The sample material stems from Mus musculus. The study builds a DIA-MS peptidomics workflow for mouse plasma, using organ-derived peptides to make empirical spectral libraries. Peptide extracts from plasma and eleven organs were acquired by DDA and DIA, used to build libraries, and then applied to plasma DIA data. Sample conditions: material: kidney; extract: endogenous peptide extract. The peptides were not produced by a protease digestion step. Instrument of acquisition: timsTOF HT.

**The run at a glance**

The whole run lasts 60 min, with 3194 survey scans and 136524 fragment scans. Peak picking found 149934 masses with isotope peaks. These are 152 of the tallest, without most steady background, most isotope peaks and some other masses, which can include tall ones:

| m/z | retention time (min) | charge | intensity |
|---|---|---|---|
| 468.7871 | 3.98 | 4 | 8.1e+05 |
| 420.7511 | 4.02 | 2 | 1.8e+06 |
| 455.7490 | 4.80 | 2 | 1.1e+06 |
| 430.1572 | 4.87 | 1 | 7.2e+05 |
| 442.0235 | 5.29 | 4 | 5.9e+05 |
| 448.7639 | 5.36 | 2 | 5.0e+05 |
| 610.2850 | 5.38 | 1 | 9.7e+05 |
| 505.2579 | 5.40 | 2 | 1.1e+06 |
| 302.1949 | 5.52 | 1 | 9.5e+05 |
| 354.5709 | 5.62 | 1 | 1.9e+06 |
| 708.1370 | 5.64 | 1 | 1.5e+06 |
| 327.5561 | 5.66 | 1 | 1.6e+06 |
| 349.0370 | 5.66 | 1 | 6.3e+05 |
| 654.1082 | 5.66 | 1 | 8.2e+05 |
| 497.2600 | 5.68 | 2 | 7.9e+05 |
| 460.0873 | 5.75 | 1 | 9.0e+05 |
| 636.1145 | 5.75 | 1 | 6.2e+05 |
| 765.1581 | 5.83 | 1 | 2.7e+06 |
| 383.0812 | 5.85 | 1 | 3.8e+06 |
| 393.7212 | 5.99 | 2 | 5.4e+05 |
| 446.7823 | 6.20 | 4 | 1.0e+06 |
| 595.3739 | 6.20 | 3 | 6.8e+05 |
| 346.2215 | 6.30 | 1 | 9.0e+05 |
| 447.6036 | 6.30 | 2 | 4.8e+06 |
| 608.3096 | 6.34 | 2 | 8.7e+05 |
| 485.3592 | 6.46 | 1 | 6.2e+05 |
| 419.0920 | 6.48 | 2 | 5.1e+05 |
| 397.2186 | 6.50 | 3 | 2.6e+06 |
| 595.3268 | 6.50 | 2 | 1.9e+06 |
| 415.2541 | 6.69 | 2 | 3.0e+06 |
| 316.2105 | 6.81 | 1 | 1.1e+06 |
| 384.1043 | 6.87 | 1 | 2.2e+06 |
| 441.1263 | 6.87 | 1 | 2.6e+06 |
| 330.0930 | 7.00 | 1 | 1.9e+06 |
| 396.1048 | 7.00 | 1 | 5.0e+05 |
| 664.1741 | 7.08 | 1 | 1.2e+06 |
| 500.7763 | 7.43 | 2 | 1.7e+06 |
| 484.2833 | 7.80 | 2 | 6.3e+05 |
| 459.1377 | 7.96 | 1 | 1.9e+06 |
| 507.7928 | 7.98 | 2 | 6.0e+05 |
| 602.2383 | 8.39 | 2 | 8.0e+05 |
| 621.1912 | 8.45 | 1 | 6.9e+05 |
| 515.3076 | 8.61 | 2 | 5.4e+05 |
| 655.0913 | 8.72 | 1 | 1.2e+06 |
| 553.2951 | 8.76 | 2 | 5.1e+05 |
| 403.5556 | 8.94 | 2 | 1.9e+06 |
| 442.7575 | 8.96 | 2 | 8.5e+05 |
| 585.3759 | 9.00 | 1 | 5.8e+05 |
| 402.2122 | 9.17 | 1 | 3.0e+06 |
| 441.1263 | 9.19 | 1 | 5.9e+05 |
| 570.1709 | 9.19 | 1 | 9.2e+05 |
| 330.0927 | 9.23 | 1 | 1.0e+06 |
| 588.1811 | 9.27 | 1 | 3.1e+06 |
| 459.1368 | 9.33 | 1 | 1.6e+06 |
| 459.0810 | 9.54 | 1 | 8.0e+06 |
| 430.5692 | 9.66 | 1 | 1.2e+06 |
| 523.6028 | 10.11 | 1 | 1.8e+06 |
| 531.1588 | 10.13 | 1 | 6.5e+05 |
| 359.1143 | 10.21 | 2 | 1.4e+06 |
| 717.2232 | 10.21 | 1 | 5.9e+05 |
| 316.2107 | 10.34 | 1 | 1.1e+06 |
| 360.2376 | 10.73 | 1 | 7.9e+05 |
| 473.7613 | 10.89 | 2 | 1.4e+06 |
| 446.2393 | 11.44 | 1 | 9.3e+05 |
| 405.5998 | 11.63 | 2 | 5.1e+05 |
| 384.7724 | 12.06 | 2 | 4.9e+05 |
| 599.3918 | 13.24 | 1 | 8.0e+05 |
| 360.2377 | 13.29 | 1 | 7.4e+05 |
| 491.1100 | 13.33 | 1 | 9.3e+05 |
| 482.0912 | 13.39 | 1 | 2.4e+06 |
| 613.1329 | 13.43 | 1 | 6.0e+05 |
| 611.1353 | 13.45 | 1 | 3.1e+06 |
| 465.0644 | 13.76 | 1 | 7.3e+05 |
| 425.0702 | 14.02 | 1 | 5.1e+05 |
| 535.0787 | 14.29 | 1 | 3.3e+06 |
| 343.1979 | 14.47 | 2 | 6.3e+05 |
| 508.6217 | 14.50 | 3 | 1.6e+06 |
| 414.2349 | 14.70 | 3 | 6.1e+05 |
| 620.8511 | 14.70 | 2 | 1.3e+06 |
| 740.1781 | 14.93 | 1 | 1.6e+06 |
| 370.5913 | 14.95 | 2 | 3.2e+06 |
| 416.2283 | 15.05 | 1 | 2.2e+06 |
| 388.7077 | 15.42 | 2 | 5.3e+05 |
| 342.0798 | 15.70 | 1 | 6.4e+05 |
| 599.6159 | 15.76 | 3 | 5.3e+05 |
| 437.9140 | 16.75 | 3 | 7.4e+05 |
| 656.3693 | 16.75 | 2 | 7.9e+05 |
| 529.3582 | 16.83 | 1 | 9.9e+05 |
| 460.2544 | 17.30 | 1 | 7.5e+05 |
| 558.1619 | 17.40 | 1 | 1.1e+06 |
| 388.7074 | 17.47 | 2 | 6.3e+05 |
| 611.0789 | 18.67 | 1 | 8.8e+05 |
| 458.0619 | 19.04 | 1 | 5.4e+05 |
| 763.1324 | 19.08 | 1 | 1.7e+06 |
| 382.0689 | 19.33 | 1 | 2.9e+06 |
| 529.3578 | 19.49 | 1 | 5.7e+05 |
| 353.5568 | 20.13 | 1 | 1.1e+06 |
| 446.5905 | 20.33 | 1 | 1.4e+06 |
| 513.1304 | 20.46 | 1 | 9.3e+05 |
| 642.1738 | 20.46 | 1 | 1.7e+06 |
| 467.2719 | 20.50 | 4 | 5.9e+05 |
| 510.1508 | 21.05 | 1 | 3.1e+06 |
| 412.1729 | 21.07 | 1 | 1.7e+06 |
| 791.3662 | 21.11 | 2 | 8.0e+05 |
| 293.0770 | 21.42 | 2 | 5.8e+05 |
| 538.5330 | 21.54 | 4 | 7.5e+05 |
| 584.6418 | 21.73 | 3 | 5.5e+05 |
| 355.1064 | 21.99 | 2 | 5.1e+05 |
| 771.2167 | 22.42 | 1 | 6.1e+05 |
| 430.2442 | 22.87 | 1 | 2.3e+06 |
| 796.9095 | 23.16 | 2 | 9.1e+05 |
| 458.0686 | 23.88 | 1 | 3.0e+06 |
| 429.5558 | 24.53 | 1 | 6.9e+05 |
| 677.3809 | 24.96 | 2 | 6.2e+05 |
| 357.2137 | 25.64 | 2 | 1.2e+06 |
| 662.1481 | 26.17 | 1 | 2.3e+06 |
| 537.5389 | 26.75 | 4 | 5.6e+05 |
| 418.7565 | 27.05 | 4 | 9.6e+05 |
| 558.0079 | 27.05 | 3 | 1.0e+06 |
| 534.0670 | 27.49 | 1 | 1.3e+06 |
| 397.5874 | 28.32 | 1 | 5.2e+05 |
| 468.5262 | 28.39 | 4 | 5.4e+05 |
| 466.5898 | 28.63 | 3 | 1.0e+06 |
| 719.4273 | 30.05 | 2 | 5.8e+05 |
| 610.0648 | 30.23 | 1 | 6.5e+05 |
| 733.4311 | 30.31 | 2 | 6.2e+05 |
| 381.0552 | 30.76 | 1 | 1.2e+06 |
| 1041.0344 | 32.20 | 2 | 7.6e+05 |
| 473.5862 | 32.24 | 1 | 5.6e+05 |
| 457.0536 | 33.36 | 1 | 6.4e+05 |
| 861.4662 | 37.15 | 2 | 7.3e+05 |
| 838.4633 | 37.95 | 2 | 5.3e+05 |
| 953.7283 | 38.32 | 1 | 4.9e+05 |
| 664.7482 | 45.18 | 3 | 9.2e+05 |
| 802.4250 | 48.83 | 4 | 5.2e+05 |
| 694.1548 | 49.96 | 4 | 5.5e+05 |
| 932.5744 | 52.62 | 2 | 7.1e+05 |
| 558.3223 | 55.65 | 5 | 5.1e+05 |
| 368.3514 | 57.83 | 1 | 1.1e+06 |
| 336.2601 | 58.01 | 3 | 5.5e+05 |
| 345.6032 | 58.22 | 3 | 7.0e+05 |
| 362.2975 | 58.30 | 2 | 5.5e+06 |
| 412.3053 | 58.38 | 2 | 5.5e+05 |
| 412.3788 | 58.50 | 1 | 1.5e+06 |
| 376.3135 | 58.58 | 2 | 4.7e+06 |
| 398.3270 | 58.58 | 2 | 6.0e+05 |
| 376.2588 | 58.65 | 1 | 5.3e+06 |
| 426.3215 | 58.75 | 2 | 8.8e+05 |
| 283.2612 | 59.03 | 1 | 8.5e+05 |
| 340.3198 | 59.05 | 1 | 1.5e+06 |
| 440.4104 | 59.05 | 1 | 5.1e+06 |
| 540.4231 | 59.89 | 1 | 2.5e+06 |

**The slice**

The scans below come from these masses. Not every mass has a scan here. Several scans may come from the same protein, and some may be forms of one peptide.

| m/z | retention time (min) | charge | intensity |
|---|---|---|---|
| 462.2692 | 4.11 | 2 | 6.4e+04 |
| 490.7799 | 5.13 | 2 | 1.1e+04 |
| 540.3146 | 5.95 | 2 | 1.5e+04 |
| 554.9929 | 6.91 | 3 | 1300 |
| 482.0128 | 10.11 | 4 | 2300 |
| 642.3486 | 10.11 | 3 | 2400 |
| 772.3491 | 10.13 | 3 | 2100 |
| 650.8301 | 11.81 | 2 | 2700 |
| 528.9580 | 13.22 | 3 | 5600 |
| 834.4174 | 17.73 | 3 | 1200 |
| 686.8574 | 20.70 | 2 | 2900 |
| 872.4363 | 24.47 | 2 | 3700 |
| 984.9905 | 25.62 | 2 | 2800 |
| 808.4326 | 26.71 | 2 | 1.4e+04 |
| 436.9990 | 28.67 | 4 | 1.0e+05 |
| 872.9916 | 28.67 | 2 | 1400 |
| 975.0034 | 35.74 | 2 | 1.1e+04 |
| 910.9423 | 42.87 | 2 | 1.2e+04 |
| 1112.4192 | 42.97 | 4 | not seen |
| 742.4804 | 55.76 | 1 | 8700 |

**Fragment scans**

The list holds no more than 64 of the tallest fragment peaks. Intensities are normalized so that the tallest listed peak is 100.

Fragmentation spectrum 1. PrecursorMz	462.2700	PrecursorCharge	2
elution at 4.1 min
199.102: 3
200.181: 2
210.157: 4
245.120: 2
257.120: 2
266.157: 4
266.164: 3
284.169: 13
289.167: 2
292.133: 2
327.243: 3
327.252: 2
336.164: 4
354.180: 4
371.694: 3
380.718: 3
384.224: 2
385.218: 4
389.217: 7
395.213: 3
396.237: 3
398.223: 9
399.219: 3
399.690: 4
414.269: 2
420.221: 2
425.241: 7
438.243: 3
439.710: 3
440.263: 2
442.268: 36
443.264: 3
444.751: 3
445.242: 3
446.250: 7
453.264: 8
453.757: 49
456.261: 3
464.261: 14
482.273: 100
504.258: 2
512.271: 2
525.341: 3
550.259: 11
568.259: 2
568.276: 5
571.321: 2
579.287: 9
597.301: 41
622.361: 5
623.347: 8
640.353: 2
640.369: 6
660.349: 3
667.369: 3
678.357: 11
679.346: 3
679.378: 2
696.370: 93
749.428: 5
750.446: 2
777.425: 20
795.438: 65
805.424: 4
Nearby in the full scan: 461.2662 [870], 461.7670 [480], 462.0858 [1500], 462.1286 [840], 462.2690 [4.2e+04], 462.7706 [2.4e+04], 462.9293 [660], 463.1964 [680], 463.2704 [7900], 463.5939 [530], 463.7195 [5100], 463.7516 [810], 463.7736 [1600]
Ions assigned:
* 284.169 = y2
* 385.218 = y3
* 482.273 = y4
* 597.301 = y5
* 696.370 = y6
* 795.438 = y7
* 398.223 = y7++
* 327.243 = b3
* 442.268 = b4
* 640.369 = b6
* 777.425 = b7
* 389.217 = b7++
* 266.164 = y2-H2O
* 464.261 = y4-H2O
* 579.287 = y5-H2O
* 678.357 = y6-H2O
* 679.346 = y6-NH3
* 210.157 = b2-H2O
* 425.241 = b4-NH3
* 622.361 = b6-H2O
* 623.347 = b6-NH3
* 414.269 = a4
* 749.428 = a7
* 453.264 = precursor-H2O++
* 453.757 = precursor-NH3++
Sequence: KVVDPTHK, secure

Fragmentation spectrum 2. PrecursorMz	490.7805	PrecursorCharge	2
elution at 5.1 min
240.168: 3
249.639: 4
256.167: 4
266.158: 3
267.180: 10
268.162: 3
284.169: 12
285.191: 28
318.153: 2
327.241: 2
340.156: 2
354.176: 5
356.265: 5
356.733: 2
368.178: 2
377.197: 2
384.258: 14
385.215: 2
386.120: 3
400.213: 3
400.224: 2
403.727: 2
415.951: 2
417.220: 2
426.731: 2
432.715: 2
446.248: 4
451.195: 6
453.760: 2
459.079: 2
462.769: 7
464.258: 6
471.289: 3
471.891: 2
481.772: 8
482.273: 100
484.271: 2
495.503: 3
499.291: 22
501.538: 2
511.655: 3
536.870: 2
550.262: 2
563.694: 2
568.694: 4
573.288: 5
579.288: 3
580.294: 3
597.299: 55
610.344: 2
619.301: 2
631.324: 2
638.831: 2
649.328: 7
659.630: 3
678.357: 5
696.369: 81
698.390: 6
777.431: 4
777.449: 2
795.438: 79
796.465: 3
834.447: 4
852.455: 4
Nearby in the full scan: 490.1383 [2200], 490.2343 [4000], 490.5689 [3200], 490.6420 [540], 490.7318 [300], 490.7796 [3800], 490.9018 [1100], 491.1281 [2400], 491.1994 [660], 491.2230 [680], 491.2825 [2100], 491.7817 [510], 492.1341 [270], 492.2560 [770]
Against scan 1, this peptide measures about 57.02 Da heavier. Shared peaks include that scan's y2, y3, y4, y5, y6 and y7. Moved by the same mass: scan 1's b3 to 384.258 (b4 here), b4 to 499.291 (b5 here), b7 to 834.447 (b8 here).
Ions assigned:
* 284.169 = y2
* 385.215 = y3
* 482.273 = y4
* 597.299 = y5
* 696.369 = y6
* 795.438 = y7
* 285.191 = b3
* 384.258 = b4
* 499.291 = b5
* 834.447 = b8
* 464.258 = y4-H2O
* 579.288 = y5-H2O
* 678.357 = y6-H2O
* 777.431 = y7-H2O
* 453.760 = y8-NH3++
* 267.180 = b3-H2O
* 268.162 = b3-NH3
* 356.265 = a4
* 471.289 = a5
* 481.772 = precursor-H2O++
* 327.241 = KVV internal
* 451.195 = DPTH internal
Sequence: GKVVDPTHK, secure

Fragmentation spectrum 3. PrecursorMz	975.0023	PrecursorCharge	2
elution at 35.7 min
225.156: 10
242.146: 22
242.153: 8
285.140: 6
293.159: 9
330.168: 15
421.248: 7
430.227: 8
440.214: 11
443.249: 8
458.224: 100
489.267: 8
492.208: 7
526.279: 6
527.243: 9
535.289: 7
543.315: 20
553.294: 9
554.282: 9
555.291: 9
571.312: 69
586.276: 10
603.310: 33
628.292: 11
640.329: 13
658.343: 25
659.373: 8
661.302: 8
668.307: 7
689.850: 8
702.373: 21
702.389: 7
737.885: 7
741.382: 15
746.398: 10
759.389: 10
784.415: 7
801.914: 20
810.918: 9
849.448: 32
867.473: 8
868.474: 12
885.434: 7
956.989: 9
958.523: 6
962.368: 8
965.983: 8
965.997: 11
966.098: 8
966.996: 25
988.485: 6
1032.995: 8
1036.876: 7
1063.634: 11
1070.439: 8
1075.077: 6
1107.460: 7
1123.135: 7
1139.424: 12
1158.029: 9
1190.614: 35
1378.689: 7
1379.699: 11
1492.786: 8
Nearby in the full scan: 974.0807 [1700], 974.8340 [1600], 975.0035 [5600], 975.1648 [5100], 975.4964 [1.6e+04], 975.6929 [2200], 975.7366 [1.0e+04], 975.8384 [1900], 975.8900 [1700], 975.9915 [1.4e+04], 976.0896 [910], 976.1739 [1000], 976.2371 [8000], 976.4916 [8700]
Ions assigned:
* 489.267 = y4
* 603.310 = y5
* 702.373 = y6
* 849.448 = y7
* 1190.614 = y11
* 1378.689 = y13
* 689.850 = y13++
* 746.398 = y14++
* 330.168 = b3
* 458.224 = b4
* 571.312 = b5
* 658.343 = b6
* 759.389 = b7
* 586.276 = y5-NH3
* 737.885 = y14-NH3++
* 801.914 = y15-NH3++
* 440.214 = b4-H2O
* 553.294 = b5-H2O
* 554.282 = b5-NH3
* 640.329 = b6-H2O
* 741.382 = b7-H2O
* 430.227 = a4
* 543.315 = a5
* 965.997 = precursor-H2O++
* 1379.699 = y13 M+1
Sequence: SELQLSTGNGLFVNNDLK, secure

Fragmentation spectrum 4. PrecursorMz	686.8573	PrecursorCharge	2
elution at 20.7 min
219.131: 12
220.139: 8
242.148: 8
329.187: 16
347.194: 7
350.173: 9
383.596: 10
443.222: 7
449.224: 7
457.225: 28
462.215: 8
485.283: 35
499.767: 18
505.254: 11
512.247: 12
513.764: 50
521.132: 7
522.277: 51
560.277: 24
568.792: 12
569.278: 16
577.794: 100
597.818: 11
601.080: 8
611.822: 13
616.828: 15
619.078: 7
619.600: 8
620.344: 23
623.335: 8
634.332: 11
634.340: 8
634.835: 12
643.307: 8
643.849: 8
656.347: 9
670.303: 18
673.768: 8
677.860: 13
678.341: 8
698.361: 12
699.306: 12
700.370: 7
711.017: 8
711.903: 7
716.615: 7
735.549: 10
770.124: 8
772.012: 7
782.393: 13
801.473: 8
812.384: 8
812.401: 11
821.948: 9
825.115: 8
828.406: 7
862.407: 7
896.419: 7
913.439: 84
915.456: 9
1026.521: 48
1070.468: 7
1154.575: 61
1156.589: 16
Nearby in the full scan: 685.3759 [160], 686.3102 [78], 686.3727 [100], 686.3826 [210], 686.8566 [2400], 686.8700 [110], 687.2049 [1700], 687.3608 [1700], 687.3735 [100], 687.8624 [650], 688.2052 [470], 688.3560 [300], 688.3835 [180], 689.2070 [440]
Ions assigned:
* 219.131 = y2
* 347.194 = y3
* 329.187 = b3
* 485.283 = b4
* 913.439 = b8
* 457.225 = b8++
* 1026.521 = b9
* 513.764 = b9++
* 1154.575 = b10
* 577.794 = b10++
* 634.332 = b11++
* 896.419 = b8-NH3
* 505.254 = b9-NH3++
* 568.792 = b10-H2O++
* 569.278 = b10-NH3++
* 677.860 = precursor-H2O++
* 678.341 = precursor-NH3++
* 242.148 = LQ internal
* 670.303 = PDSELQ internal
* 634.835 = b11++ M+1
Sequence: TLNRPDSELQLS, probable

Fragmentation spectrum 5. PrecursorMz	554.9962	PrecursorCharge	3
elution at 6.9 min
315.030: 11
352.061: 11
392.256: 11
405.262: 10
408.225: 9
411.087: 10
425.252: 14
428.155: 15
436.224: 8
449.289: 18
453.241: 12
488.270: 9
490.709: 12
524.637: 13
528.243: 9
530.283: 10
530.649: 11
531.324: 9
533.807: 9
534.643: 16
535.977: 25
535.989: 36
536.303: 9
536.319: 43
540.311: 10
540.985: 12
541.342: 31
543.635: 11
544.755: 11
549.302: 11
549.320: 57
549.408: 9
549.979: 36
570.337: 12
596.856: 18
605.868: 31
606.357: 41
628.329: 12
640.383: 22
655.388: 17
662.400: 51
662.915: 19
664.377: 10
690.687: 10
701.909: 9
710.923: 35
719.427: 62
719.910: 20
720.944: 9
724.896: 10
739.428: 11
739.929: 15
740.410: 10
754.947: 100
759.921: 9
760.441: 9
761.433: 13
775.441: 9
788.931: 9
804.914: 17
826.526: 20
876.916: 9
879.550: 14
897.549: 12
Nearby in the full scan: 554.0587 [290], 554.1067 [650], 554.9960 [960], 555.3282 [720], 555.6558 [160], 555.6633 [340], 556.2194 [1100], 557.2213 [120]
Ions assigned:
* 570.337 = y5
* 826.526 = y7
* 897.549 = y8
* 449.289 = y8++
* 541.342 = y10++
* 605.868 = y11++
* 662.400 = y12++
* 719.427 = y13++
* 754.947 = y14++
* 453.241 = b5
* 879.550 = y8-H2O
* 596.856 = y11-H2O++
* 710.923 = y13-NH3++
* 436.224 = b5-NH3
* 425.252 = a5
* 549.320 = precursor-NH3+++
Sequence: GPANLEAIAKKGKHTK, secure

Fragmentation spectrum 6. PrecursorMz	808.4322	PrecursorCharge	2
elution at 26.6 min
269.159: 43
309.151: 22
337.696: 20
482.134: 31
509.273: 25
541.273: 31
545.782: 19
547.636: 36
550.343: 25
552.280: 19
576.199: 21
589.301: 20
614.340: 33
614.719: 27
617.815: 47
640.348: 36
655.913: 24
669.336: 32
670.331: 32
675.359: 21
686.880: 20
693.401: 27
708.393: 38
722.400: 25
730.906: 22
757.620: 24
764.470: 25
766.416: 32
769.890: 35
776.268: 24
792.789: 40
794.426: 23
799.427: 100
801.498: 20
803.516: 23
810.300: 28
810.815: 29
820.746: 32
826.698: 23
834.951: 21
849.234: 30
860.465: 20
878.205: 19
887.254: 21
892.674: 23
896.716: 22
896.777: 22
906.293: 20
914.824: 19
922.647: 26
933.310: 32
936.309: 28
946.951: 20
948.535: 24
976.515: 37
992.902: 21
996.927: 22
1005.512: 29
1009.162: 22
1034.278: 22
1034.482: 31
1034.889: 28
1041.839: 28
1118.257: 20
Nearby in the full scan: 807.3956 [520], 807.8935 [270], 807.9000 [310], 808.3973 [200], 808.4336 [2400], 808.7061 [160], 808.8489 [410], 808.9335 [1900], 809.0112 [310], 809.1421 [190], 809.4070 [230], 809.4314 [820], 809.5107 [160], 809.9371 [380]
Ions assigned:
* 269.159 = y2
* 640.348 = y7
* 708.393 = y14++
* 541.273 = b5
* 669.336 = b6
* 976.515 = b9
* 545.782 = b11++
* 589.301 = b12++
* 617.815 = b13++
* 730.906 = b15++
* 799.427 = precursor-H2O++
* 509.273 = PPLGGS internal
Sequence: [Acetyl]-ASPSRQPPLGGSGLLH, secure

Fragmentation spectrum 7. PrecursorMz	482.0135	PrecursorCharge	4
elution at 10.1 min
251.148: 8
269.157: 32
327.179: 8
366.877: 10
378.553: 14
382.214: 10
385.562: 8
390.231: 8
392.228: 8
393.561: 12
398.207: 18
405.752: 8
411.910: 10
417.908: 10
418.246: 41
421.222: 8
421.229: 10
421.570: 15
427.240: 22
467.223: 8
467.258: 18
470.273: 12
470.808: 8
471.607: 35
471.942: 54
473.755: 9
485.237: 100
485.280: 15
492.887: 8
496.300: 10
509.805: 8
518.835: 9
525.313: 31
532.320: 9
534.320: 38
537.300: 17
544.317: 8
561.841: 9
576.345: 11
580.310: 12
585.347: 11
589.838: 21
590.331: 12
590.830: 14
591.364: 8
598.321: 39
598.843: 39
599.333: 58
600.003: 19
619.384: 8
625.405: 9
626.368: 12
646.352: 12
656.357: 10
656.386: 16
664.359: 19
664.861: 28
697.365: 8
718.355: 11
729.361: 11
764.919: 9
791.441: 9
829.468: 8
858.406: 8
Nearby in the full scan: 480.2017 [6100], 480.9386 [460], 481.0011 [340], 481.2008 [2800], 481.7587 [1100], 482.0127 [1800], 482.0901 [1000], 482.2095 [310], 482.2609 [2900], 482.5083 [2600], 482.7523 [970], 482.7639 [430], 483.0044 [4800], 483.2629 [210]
Ions assigned:
* 398.207 = y3
* 485.237 = y4
* 598.321 = y5
* 729.361 = y6
* 858.406 = y7
* 537.300 = y13+++
* 599.333 = y15+++
* 470.273 = b8++
* 534.320 = b9++
* 598.843 = b10++
* 664.359 = b11++
* 251.148 = y2-H2O
* 467.223 = y4-H2O
* 580.310 = y5-H2O
* 697.365 = b6-NH3
* 525.313 = b9-H2O++
* 589.838 = b10-H2O++
* 590.331 = b10-NH3++
* 496.300 = KRNP internal
* 590.830 = b10-NH3++ M+1
* 664.861 = b11++ M+1
Sequence: [Acetyl]-SSVKRNPKKEMISELH, secure

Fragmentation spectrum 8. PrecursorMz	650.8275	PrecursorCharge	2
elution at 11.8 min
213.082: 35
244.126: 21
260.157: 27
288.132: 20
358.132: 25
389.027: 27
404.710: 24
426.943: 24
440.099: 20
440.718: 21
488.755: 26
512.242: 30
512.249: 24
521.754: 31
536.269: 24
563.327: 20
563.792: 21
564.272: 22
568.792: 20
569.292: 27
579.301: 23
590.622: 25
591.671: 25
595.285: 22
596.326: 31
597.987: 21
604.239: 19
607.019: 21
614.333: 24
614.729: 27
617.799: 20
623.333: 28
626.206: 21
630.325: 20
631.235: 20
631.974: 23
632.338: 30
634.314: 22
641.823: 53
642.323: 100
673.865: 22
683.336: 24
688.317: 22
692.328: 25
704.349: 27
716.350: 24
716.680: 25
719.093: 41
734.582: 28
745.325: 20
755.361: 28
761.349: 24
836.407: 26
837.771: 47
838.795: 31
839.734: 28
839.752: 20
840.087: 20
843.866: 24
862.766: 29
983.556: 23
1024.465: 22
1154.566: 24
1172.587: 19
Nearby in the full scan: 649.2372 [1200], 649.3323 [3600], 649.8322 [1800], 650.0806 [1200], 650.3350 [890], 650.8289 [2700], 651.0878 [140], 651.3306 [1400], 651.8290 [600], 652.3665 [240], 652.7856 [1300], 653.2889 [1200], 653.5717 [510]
Ions assigned:
* 260.157 = y2
* 536.269 = y9++
* 1172.587 = y10
* 1154.566 = b10
* 213.082 = b2-NH3
* 1024.465 = b9-NH3
* 512.242 = b9-H2O++
Sequence: QTLNRPDSELQ, uncertain

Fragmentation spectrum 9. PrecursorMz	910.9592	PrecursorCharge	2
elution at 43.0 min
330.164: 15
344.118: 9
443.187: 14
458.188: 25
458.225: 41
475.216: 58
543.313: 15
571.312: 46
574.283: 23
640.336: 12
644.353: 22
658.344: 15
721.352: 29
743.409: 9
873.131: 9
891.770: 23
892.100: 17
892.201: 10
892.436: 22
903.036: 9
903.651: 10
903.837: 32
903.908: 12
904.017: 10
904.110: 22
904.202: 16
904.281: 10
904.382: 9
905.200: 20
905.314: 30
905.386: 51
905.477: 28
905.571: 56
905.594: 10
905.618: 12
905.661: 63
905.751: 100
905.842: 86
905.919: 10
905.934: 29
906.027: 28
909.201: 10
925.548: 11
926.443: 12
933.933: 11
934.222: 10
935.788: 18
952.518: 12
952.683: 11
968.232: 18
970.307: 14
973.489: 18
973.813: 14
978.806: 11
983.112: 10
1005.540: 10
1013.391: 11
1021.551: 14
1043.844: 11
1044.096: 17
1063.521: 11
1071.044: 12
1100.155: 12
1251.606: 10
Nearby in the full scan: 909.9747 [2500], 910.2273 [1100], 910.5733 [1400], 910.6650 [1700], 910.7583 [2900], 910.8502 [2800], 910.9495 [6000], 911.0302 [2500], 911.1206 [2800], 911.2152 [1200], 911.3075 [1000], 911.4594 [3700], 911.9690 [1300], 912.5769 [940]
Against scan 3, this peptide measures about 128.09 Da lighter. Shared peaks include that scan's b3, b4, b5 and b6. Shifted by that mass: that scan's y5 to 475.216 (y4 here), y6 to 574.283 (y5 here), y7 to 721.352 (y6 here).
Ions assigned:
* 475.216 = y4
* 574.283 = y5
* 721.352 = y6
* 330.164 = b3
* 458.225 = b4
* 571.312 = b5
* 658.344 = b6
* 458.188 = y4-NH3
* 640.336 = b6-H2O
* 543.313 = a5
Sequence: SELQLSTGNGLFVNNDL, probable

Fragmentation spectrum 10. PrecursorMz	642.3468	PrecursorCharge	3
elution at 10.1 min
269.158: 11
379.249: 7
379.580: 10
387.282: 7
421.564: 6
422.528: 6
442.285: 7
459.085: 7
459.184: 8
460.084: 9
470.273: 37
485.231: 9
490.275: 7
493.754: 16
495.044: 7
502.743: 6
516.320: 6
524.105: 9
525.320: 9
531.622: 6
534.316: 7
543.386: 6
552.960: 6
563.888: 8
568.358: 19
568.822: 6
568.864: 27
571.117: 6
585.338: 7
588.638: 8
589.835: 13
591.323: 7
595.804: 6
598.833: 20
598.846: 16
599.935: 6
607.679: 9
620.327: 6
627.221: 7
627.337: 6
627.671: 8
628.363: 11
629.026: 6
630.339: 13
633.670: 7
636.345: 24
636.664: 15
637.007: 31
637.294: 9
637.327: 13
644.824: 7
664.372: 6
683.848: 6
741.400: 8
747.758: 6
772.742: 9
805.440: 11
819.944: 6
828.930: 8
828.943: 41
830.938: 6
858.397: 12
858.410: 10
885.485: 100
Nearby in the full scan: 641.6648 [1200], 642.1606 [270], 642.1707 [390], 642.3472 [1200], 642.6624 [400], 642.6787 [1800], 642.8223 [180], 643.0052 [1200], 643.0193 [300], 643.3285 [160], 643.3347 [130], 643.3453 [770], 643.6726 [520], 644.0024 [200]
Same neutral mass as scan 7, at another charge and at about the same time. Recurring here: scan 7's b8++, b9++, b10++, b11++, y4 and y7.
Ions assigned:
* 269.158 = y2
* 485.231 = y4
* 858.397 = y7
* 493.754 = y8++
* 741.400 = y12++
* 805.440 = y13++
* 470.273 = b8++
* 534.316 = b9++
* 598.846 = b10++
* 664.372 = b11++
* 828.943 = b14++
* 885.485 = b15++
* 525.320 = b9-H2O++
* 589.835 = b10-H2O++
* 819.944 = b14-H2O++
* 636.345 = precursor-H2O+++
* 636.664 = precursor-NH3+++
Sequence: [Acetyl]-SSVKRNPKKEMISELH, secure

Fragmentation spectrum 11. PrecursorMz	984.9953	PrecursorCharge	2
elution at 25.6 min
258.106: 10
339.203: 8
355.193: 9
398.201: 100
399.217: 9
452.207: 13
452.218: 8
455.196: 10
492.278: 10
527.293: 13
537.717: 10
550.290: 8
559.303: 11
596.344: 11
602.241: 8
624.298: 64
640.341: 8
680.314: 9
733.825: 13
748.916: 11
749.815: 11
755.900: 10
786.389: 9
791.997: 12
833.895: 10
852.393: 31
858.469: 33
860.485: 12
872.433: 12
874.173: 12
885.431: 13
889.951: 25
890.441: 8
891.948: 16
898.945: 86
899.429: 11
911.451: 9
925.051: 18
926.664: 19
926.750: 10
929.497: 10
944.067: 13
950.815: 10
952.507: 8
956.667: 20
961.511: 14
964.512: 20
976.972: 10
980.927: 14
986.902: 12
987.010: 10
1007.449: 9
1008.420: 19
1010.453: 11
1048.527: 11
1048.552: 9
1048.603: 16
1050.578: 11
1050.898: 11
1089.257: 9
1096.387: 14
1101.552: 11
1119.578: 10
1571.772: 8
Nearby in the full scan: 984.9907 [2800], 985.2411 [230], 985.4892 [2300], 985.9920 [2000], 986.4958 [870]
Ions assigned:
* 398.201 = y5
* 624.298 = y7
* 852.393 = y9
* 1010.453 = y11
* 339.203 = b3
* 596.344 = b5
* 858.469 = b7
* 559.303 = b10++
* 1571.772 = b14
* 786.389 = b14++
* 898.945 = b17++
* 550.290 = b10-H2O++
* 889.951 = b17-H2O++
* 890.441 = b17-NH3++
* 258.106 = QE internal
* 455.196 = PMPE internal
* 492.278 = KYVT internal
Sequence: LPQEKYVTSAPMPEPGAPG, probable

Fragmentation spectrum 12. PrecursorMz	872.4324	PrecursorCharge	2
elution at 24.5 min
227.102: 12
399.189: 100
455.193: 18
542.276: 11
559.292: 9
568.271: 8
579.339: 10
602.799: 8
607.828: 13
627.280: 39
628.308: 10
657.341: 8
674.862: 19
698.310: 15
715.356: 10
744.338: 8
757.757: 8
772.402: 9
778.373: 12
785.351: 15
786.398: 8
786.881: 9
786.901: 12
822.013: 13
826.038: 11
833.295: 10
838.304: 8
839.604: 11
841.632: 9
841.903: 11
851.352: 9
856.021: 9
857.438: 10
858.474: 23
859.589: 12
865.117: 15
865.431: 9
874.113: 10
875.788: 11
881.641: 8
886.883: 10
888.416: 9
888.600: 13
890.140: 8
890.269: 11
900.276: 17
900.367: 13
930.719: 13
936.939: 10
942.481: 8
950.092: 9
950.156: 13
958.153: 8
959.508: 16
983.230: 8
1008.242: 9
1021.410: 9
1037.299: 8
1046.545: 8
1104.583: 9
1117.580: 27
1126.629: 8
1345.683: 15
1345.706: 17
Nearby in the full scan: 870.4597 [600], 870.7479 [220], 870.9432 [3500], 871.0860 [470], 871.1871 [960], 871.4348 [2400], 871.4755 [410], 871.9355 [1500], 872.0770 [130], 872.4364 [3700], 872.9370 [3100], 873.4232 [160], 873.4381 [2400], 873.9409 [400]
Relative to scan 11, the neutral mass is about 225.13 Da lighter. The peaks in common include that scan's b7, b10++ and b14++. Shifted by that mass: that scan's y9 to 627.280 (y6 here).
Ions assigned:
* 399.189 = y4
* 627.280 = y6
* 698.310 = y7
* 785.351 = y8
* 858.474 = b7
* 959.508 = b8
* 1046.545 = b9
* 1117.580 = b10
* 559.292 = b10++
* 607.828 = b11++
* 1345.683 = b12
* 786.398 = b14++
* 942.481 = b8-NH3
* 455.193 = PMPE internal
* 786.901 = b14++ M+1
Sequence: LPQEKYVTSAPMPEPG, probable

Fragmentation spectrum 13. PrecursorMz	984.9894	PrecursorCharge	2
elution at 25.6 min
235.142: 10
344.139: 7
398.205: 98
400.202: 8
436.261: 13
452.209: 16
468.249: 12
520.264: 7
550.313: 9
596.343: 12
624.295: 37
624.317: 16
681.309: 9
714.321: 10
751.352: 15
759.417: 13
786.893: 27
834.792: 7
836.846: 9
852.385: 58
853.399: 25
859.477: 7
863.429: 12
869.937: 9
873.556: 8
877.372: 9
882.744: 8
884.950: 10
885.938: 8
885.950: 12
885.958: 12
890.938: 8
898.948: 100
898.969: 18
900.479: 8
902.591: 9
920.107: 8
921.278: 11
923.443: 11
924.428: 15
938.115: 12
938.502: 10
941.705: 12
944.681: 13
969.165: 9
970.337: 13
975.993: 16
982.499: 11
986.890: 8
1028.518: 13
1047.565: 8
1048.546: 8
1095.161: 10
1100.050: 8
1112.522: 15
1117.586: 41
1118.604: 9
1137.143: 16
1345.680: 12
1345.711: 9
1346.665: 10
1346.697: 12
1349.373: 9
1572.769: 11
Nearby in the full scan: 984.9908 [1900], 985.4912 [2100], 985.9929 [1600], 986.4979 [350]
Same precursor as scan 11 and at about the same time. The peaks in common include scan 11's b5, b17++, y5, y7 and y9.
Ions assigned:
* 398.205 = y5
* 624.295 = y7
* 852.385 = y9
* 923.443 = y10
* 468.249 = b4
* 596.343 = b5
* 759.417 = b6
* 1117.586 = b10
* 1345.680 = b12
* 863.429 = b16++
* 898.948 = b17++
* 975.993 = precursor-H2O++
Sequence: LPQEKYVTSAPMPEPGAPG, secure

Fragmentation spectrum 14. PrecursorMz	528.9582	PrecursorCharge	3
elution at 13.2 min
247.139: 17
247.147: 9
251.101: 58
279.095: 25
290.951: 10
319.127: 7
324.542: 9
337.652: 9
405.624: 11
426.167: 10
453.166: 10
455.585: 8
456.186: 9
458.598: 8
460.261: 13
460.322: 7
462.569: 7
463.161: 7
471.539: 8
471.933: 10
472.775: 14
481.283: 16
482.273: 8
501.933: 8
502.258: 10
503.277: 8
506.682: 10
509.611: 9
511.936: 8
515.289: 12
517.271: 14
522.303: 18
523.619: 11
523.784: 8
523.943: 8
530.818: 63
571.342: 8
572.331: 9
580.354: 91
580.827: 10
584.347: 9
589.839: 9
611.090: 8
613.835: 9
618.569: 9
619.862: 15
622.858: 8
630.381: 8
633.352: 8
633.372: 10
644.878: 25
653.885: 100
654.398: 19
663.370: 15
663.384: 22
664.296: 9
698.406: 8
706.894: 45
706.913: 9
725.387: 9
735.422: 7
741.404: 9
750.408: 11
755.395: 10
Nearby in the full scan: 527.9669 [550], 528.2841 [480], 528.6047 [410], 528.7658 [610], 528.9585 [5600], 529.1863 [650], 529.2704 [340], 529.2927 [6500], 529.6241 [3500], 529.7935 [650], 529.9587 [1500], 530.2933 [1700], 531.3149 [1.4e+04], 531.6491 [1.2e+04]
Ions assigned:
* 460.322 = y4
* 481.283 = y8++
* 530.818 = y9++
* 580.354 = y10++
* 653.885 = y11++
* 735.422 = y12++
* 279.095 = b2
* 426.167 = b3
* 472.775 = y8-NH3++
* 522.303 = y9-NH3++
* 251.101 = a2
Sequence: DYFVVNMKQKGKK, secure

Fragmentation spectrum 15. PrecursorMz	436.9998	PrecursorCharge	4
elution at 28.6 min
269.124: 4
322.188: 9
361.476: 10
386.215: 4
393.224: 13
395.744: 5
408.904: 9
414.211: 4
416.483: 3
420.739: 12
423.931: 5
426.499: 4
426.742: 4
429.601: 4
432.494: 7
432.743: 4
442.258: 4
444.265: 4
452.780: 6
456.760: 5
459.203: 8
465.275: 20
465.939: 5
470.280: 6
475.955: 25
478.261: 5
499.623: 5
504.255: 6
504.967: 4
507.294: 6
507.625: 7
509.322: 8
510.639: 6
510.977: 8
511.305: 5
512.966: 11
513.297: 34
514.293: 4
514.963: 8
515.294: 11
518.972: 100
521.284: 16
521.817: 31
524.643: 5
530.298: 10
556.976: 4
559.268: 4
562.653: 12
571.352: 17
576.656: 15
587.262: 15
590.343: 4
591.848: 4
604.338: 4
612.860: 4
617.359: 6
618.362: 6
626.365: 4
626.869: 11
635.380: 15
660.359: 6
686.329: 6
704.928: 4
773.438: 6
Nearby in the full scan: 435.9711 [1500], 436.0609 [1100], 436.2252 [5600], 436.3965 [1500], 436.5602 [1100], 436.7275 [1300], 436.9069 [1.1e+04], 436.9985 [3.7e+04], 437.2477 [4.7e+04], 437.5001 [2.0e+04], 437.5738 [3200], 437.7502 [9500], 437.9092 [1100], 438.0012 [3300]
Ions assigned:
* 322.188 = y2
* 393.224 = y3
* 521.284 = y4
* 429.601 = y10+++
* 361.476 = y11++++
* 524.643 = y12+++
* 459.203 = b3
* 587.262 = b4
* 686.329 = b5
* 478.261 = b7++
* 612.860 = b9++
* 408.904 = b9+++
* 504.255 = y4-NH3
* 660.359 = y5-NH3
* 773.438 = y6-NH3
* 465.275 = y7-NH3++
* 521.817 = y8-NH3++
* 571.352 = y9-NH3++
* 635.380 = y10-NH3++
* 604.338 = b9-NH3++
* 559.268 = a4
* 432.494 = precursor-H2O++++
* 432.743 = precursor-NH3++++
* 414.211 = ERQ internal
Sequence: [Acetyl]-MERQVLRLRQAFR, secure

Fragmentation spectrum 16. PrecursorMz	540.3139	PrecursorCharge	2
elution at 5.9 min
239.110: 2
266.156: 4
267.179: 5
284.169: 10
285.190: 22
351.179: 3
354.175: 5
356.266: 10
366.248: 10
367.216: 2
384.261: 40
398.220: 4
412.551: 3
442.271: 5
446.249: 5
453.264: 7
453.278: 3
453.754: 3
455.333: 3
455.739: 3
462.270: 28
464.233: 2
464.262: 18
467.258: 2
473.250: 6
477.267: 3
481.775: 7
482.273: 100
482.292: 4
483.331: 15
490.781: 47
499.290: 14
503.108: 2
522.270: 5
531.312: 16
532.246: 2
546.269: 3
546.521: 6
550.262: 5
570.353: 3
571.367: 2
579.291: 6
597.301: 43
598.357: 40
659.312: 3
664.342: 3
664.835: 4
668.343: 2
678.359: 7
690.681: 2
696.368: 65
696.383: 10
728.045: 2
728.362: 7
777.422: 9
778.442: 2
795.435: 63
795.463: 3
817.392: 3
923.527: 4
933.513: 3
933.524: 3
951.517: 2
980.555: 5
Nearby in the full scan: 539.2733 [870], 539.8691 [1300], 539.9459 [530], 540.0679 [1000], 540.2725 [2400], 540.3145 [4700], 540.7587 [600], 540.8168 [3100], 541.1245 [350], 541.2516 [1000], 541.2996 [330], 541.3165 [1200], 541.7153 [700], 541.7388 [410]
Compared with scan 2, the neutral mass is about 99.07 Da heavier. The peaks in common include that scan's y2, y4, y5, y6 and y7. Moved by the same mass: scan 2's b3 to 384.261 (b4 here), b4 to 483.331 (b5 here), b5 to 598.357 (b6 here), b8 to 933.513 (b9 here).
Ions assigned:
* 284.169 = y2
* 482.273 = y4
* 597.301 = y5
* 696.368 = y6
* 795.435 = y7
* 398.220 = y7++
* 923.527 = y8
* 462.270 = y8++
* 980.555 = y9
* 490.781 = y9++
* 285.190 = b3
* 384.261 = b4
* 483.331 = b5
* 598.357 = b6
* 933.513 = b9
* 467.258 = b9++
* 367.216 = y3-H2O
* 464.262 = y4-H2O
* 579.291 = y5-H2O
* 678.359 = y6-H2O
* 777.422 = y7-H2O
* 453.264 = y8-H2O++
* 453.754 = y8-NH3++
* 481.775 = y9-H2O++
* 267.179 = b3-H2O
* 366.248 = b4-H2O
* 778.442 = b8-H2O
* 356.266 = a4
* 455.333 = a5
* 531.312 = precursor-H2O++
Sequence: VGKVVDPTHK, secure

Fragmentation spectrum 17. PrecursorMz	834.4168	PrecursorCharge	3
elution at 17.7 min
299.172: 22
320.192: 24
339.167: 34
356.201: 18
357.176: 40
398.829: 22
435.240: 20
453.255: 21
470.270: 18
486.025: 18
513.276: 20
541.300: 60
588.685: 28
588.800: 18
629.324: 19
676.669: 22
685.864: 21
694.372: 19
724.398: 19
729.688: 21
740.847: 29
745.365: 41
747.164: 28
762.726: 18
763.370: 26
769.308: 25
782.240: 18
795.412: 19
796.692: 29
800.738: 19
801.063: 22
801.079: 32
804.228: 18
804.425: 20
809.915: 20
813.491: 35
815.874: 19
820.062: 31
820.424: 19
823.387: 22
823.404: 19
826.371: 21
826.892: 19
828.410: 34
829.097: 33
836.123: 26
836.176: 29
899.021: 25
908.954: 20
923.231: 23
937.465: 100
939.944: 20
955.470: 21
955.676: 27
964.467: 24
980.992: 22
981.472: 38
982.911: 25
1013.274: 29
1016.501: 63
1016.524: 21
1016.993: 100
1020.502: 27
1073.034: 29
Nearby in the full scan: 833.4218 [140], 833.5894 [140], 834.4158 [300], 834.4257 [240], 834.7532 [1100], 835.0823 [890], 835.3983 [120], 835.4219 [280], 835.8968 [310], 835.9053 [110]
Ions assigned:
* 694.372 = y12++
* 908.954 = y16++
* 937.465 = y17++
* 980.992 = y18++
* 1016.501 = y19++
* 1073.034 = y20++
* 800.738 = y23+++
* 357.176 = b4
* 470.270 = b5
* 541.300 = b6
* 435.240 = y4-H2O
* 629.324 = y11-NH3++
* 685.864 = y12-NH3++
* 339.167 = b4-H2O
* 828.410 = precursor-H2O+++
* 801.079 = y23+++ M+1
Sequence: TPASLASGEGNEIVHQQSKNHPLS, probable

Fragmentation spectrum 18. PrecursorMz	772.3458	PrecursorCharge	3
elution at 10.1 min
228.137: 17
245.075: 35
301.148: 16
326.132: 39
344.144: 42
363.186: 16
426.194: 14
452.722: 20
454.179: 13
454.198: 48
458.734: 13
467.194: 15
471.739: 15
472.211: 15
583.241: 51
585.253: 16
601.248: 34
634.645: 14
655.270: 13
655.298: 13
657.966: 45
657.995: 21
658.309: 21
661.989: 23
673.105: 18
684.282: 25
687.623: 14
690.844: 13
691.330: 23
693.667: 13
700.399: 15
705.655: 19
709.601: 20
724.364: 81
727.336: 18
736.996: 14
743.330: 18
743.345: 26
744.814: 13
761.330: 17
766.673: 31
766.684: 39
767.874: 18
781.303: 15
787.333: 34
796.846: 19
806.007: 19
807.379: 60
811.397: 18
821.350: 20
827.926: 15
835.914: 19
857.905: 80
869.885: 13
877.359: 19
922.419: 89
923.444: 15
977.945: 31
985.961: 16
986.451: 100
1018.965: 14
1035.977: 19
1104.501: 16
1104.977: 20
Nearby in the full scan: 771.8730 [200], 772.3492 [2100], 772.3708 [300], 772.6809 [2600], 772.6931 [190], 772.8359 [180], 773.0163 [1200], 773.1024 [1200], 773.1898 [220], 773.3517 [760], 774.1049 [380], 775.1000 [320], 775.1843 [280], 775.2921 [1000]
Ions assigned:
* 724.364 = y7
* 811.397 = y8
* 807.379 = y15++
* 857.905 = y16++
* 922.419 = y17++
* 986.451 = y18++
* 657.966 = y18+++
* 1035.977 = y19++
* 245.075 = b2
* 344.144 = b3
* 472.211 = b4
* 601.248 = b5
* 977.945 = y18-NH3++
* 326.132 = b3-H2O
* 454.198 = b4-H2O
* 583.241 = b5-H2O
* 684.282 = b6-H2O
* 787.333 = b14-H2O++
* 1104.501 = b20-H2O++
* 1104.977 = b20-NH3++
* 766.673 = precursor-NH3+++
Sequence: EDVQETDTSQKDQSPASHEIA, probable

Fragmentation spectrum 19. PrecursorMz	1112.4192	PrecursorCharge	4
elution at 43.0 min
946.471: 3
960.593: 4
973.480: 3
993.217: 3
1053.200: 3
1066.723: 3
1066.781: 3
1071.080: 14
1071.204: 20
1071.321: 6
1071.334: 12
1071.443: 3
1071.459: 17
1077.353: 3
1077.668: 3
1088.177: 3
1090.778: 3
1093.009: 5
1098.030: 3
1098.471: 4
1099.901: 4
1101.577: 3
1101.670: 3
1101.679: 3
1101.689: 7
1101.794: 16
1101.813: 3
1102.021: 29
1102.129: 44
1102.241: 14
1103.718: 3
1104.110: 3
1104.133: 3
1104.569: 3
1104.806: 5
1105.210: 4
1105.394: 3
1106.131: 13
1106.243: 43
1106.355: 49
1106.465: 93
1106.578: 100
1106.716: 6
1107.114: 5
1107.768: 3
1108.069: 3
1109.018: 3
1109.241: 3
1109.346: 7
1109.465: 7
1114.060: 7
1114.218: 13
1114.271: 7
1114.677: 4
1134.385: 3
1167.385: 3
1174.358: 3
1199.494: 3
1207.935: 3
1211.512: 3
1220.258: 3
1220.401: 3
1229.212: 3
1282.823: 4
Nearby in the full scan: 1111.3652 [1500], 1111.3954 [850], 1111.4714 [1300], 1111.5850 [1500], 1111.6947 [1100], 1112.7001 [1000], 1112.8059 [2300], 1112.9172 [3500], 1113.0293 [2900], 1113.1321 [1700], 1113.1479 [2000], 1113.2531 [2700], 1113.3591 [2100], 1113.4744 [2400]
Ions assigned: nothing assigned
Sequence: unidentified

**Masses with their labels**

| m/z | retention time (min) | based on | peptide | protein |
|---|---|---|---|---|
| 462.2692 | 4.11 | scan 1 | KVVDPTHK | Serpina1b (or a close relative) |
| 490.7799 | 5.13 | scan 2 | GKVVDPTHK | Serpina1b (or a close relative) |
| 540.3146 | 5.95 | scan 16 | VGKVVDPTHK | Serpina1b (or a close relative) |
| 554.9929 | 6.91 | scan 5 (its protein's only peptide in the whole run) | GPANLEAIAKKGKHTK | Echdc1 (rests on one peptide) |
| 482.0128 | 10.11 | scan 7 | [Acetyl]-SSVKRNPKKEMISELH | Nudt12 |
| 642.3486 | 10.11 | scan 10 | [Acetyl]-SSVKRNPKKEMISELH | Nudt12 |
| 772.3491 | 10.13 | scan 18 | EDVQETDTSQKDQSPASHEIA | Serpina1b (or a close relative) |
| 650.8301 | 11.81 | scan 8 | QTLNRPDSELQ (uncertain) | Serpina1b (or a close relative), if the peptide is right |
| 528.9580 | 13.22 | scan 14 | DYFVVNMKQKGKK | S100a10 |
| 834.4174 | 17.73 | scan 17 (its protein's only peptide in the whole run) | TPASLASGEGNEIVHQQSKNHPLS | Sec16a (rests on one peptide) |
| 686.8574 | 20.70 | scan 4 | TLNRPDSELQLS | Serpina1b (or a close relative) |
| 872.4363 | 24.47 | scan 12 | LPQEKYVTSAPMPEPG | Ighm |
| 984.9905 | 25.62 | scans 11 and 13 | LPQEKYVTSAPMPEPGAPG | Ighm |
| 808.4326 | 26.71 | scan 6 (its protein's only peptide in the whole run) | [Acetyl]-ASPSRQPPLGGSGLLH | Lysmd1 (rests on one peptide) |
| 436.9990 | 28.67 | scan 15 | [Acetyl]-MERQVLRLRQAFR | Aldh3a2 |
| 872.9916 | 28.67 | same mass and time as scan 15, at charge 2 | [Acetyl]-MERQVLRLRQAFR | Aldh3a2 |
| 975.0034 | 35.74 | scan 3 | SELQLSTGNGLFVNNDLK | Serpina1b (or a close relative) |
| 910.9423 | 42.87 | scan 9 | SELQLSTGNGLFVNNDL | Serpina1b (or a close relative) |
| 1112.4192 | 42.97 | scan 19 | not assigned | - |
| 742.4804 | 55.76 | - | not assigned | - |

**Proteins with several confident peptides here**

- Scans 1, 2, 3, 4, 9, 16 and 18: 7 peptides of Alpha-1-antitrypsin 1-2 (Serpina1b, P22599). These scans cover residues 25-45, 120-143 and 404-413 of its 413 residues. Each could also come from a close relative. Scan 8 may belong here too.
- Scans 11, 12 and 13: 2 peptides of Immunoglobulin heavy constant mu (Ighm, P01872). These scans cover residues 373-391 of its 454 residues.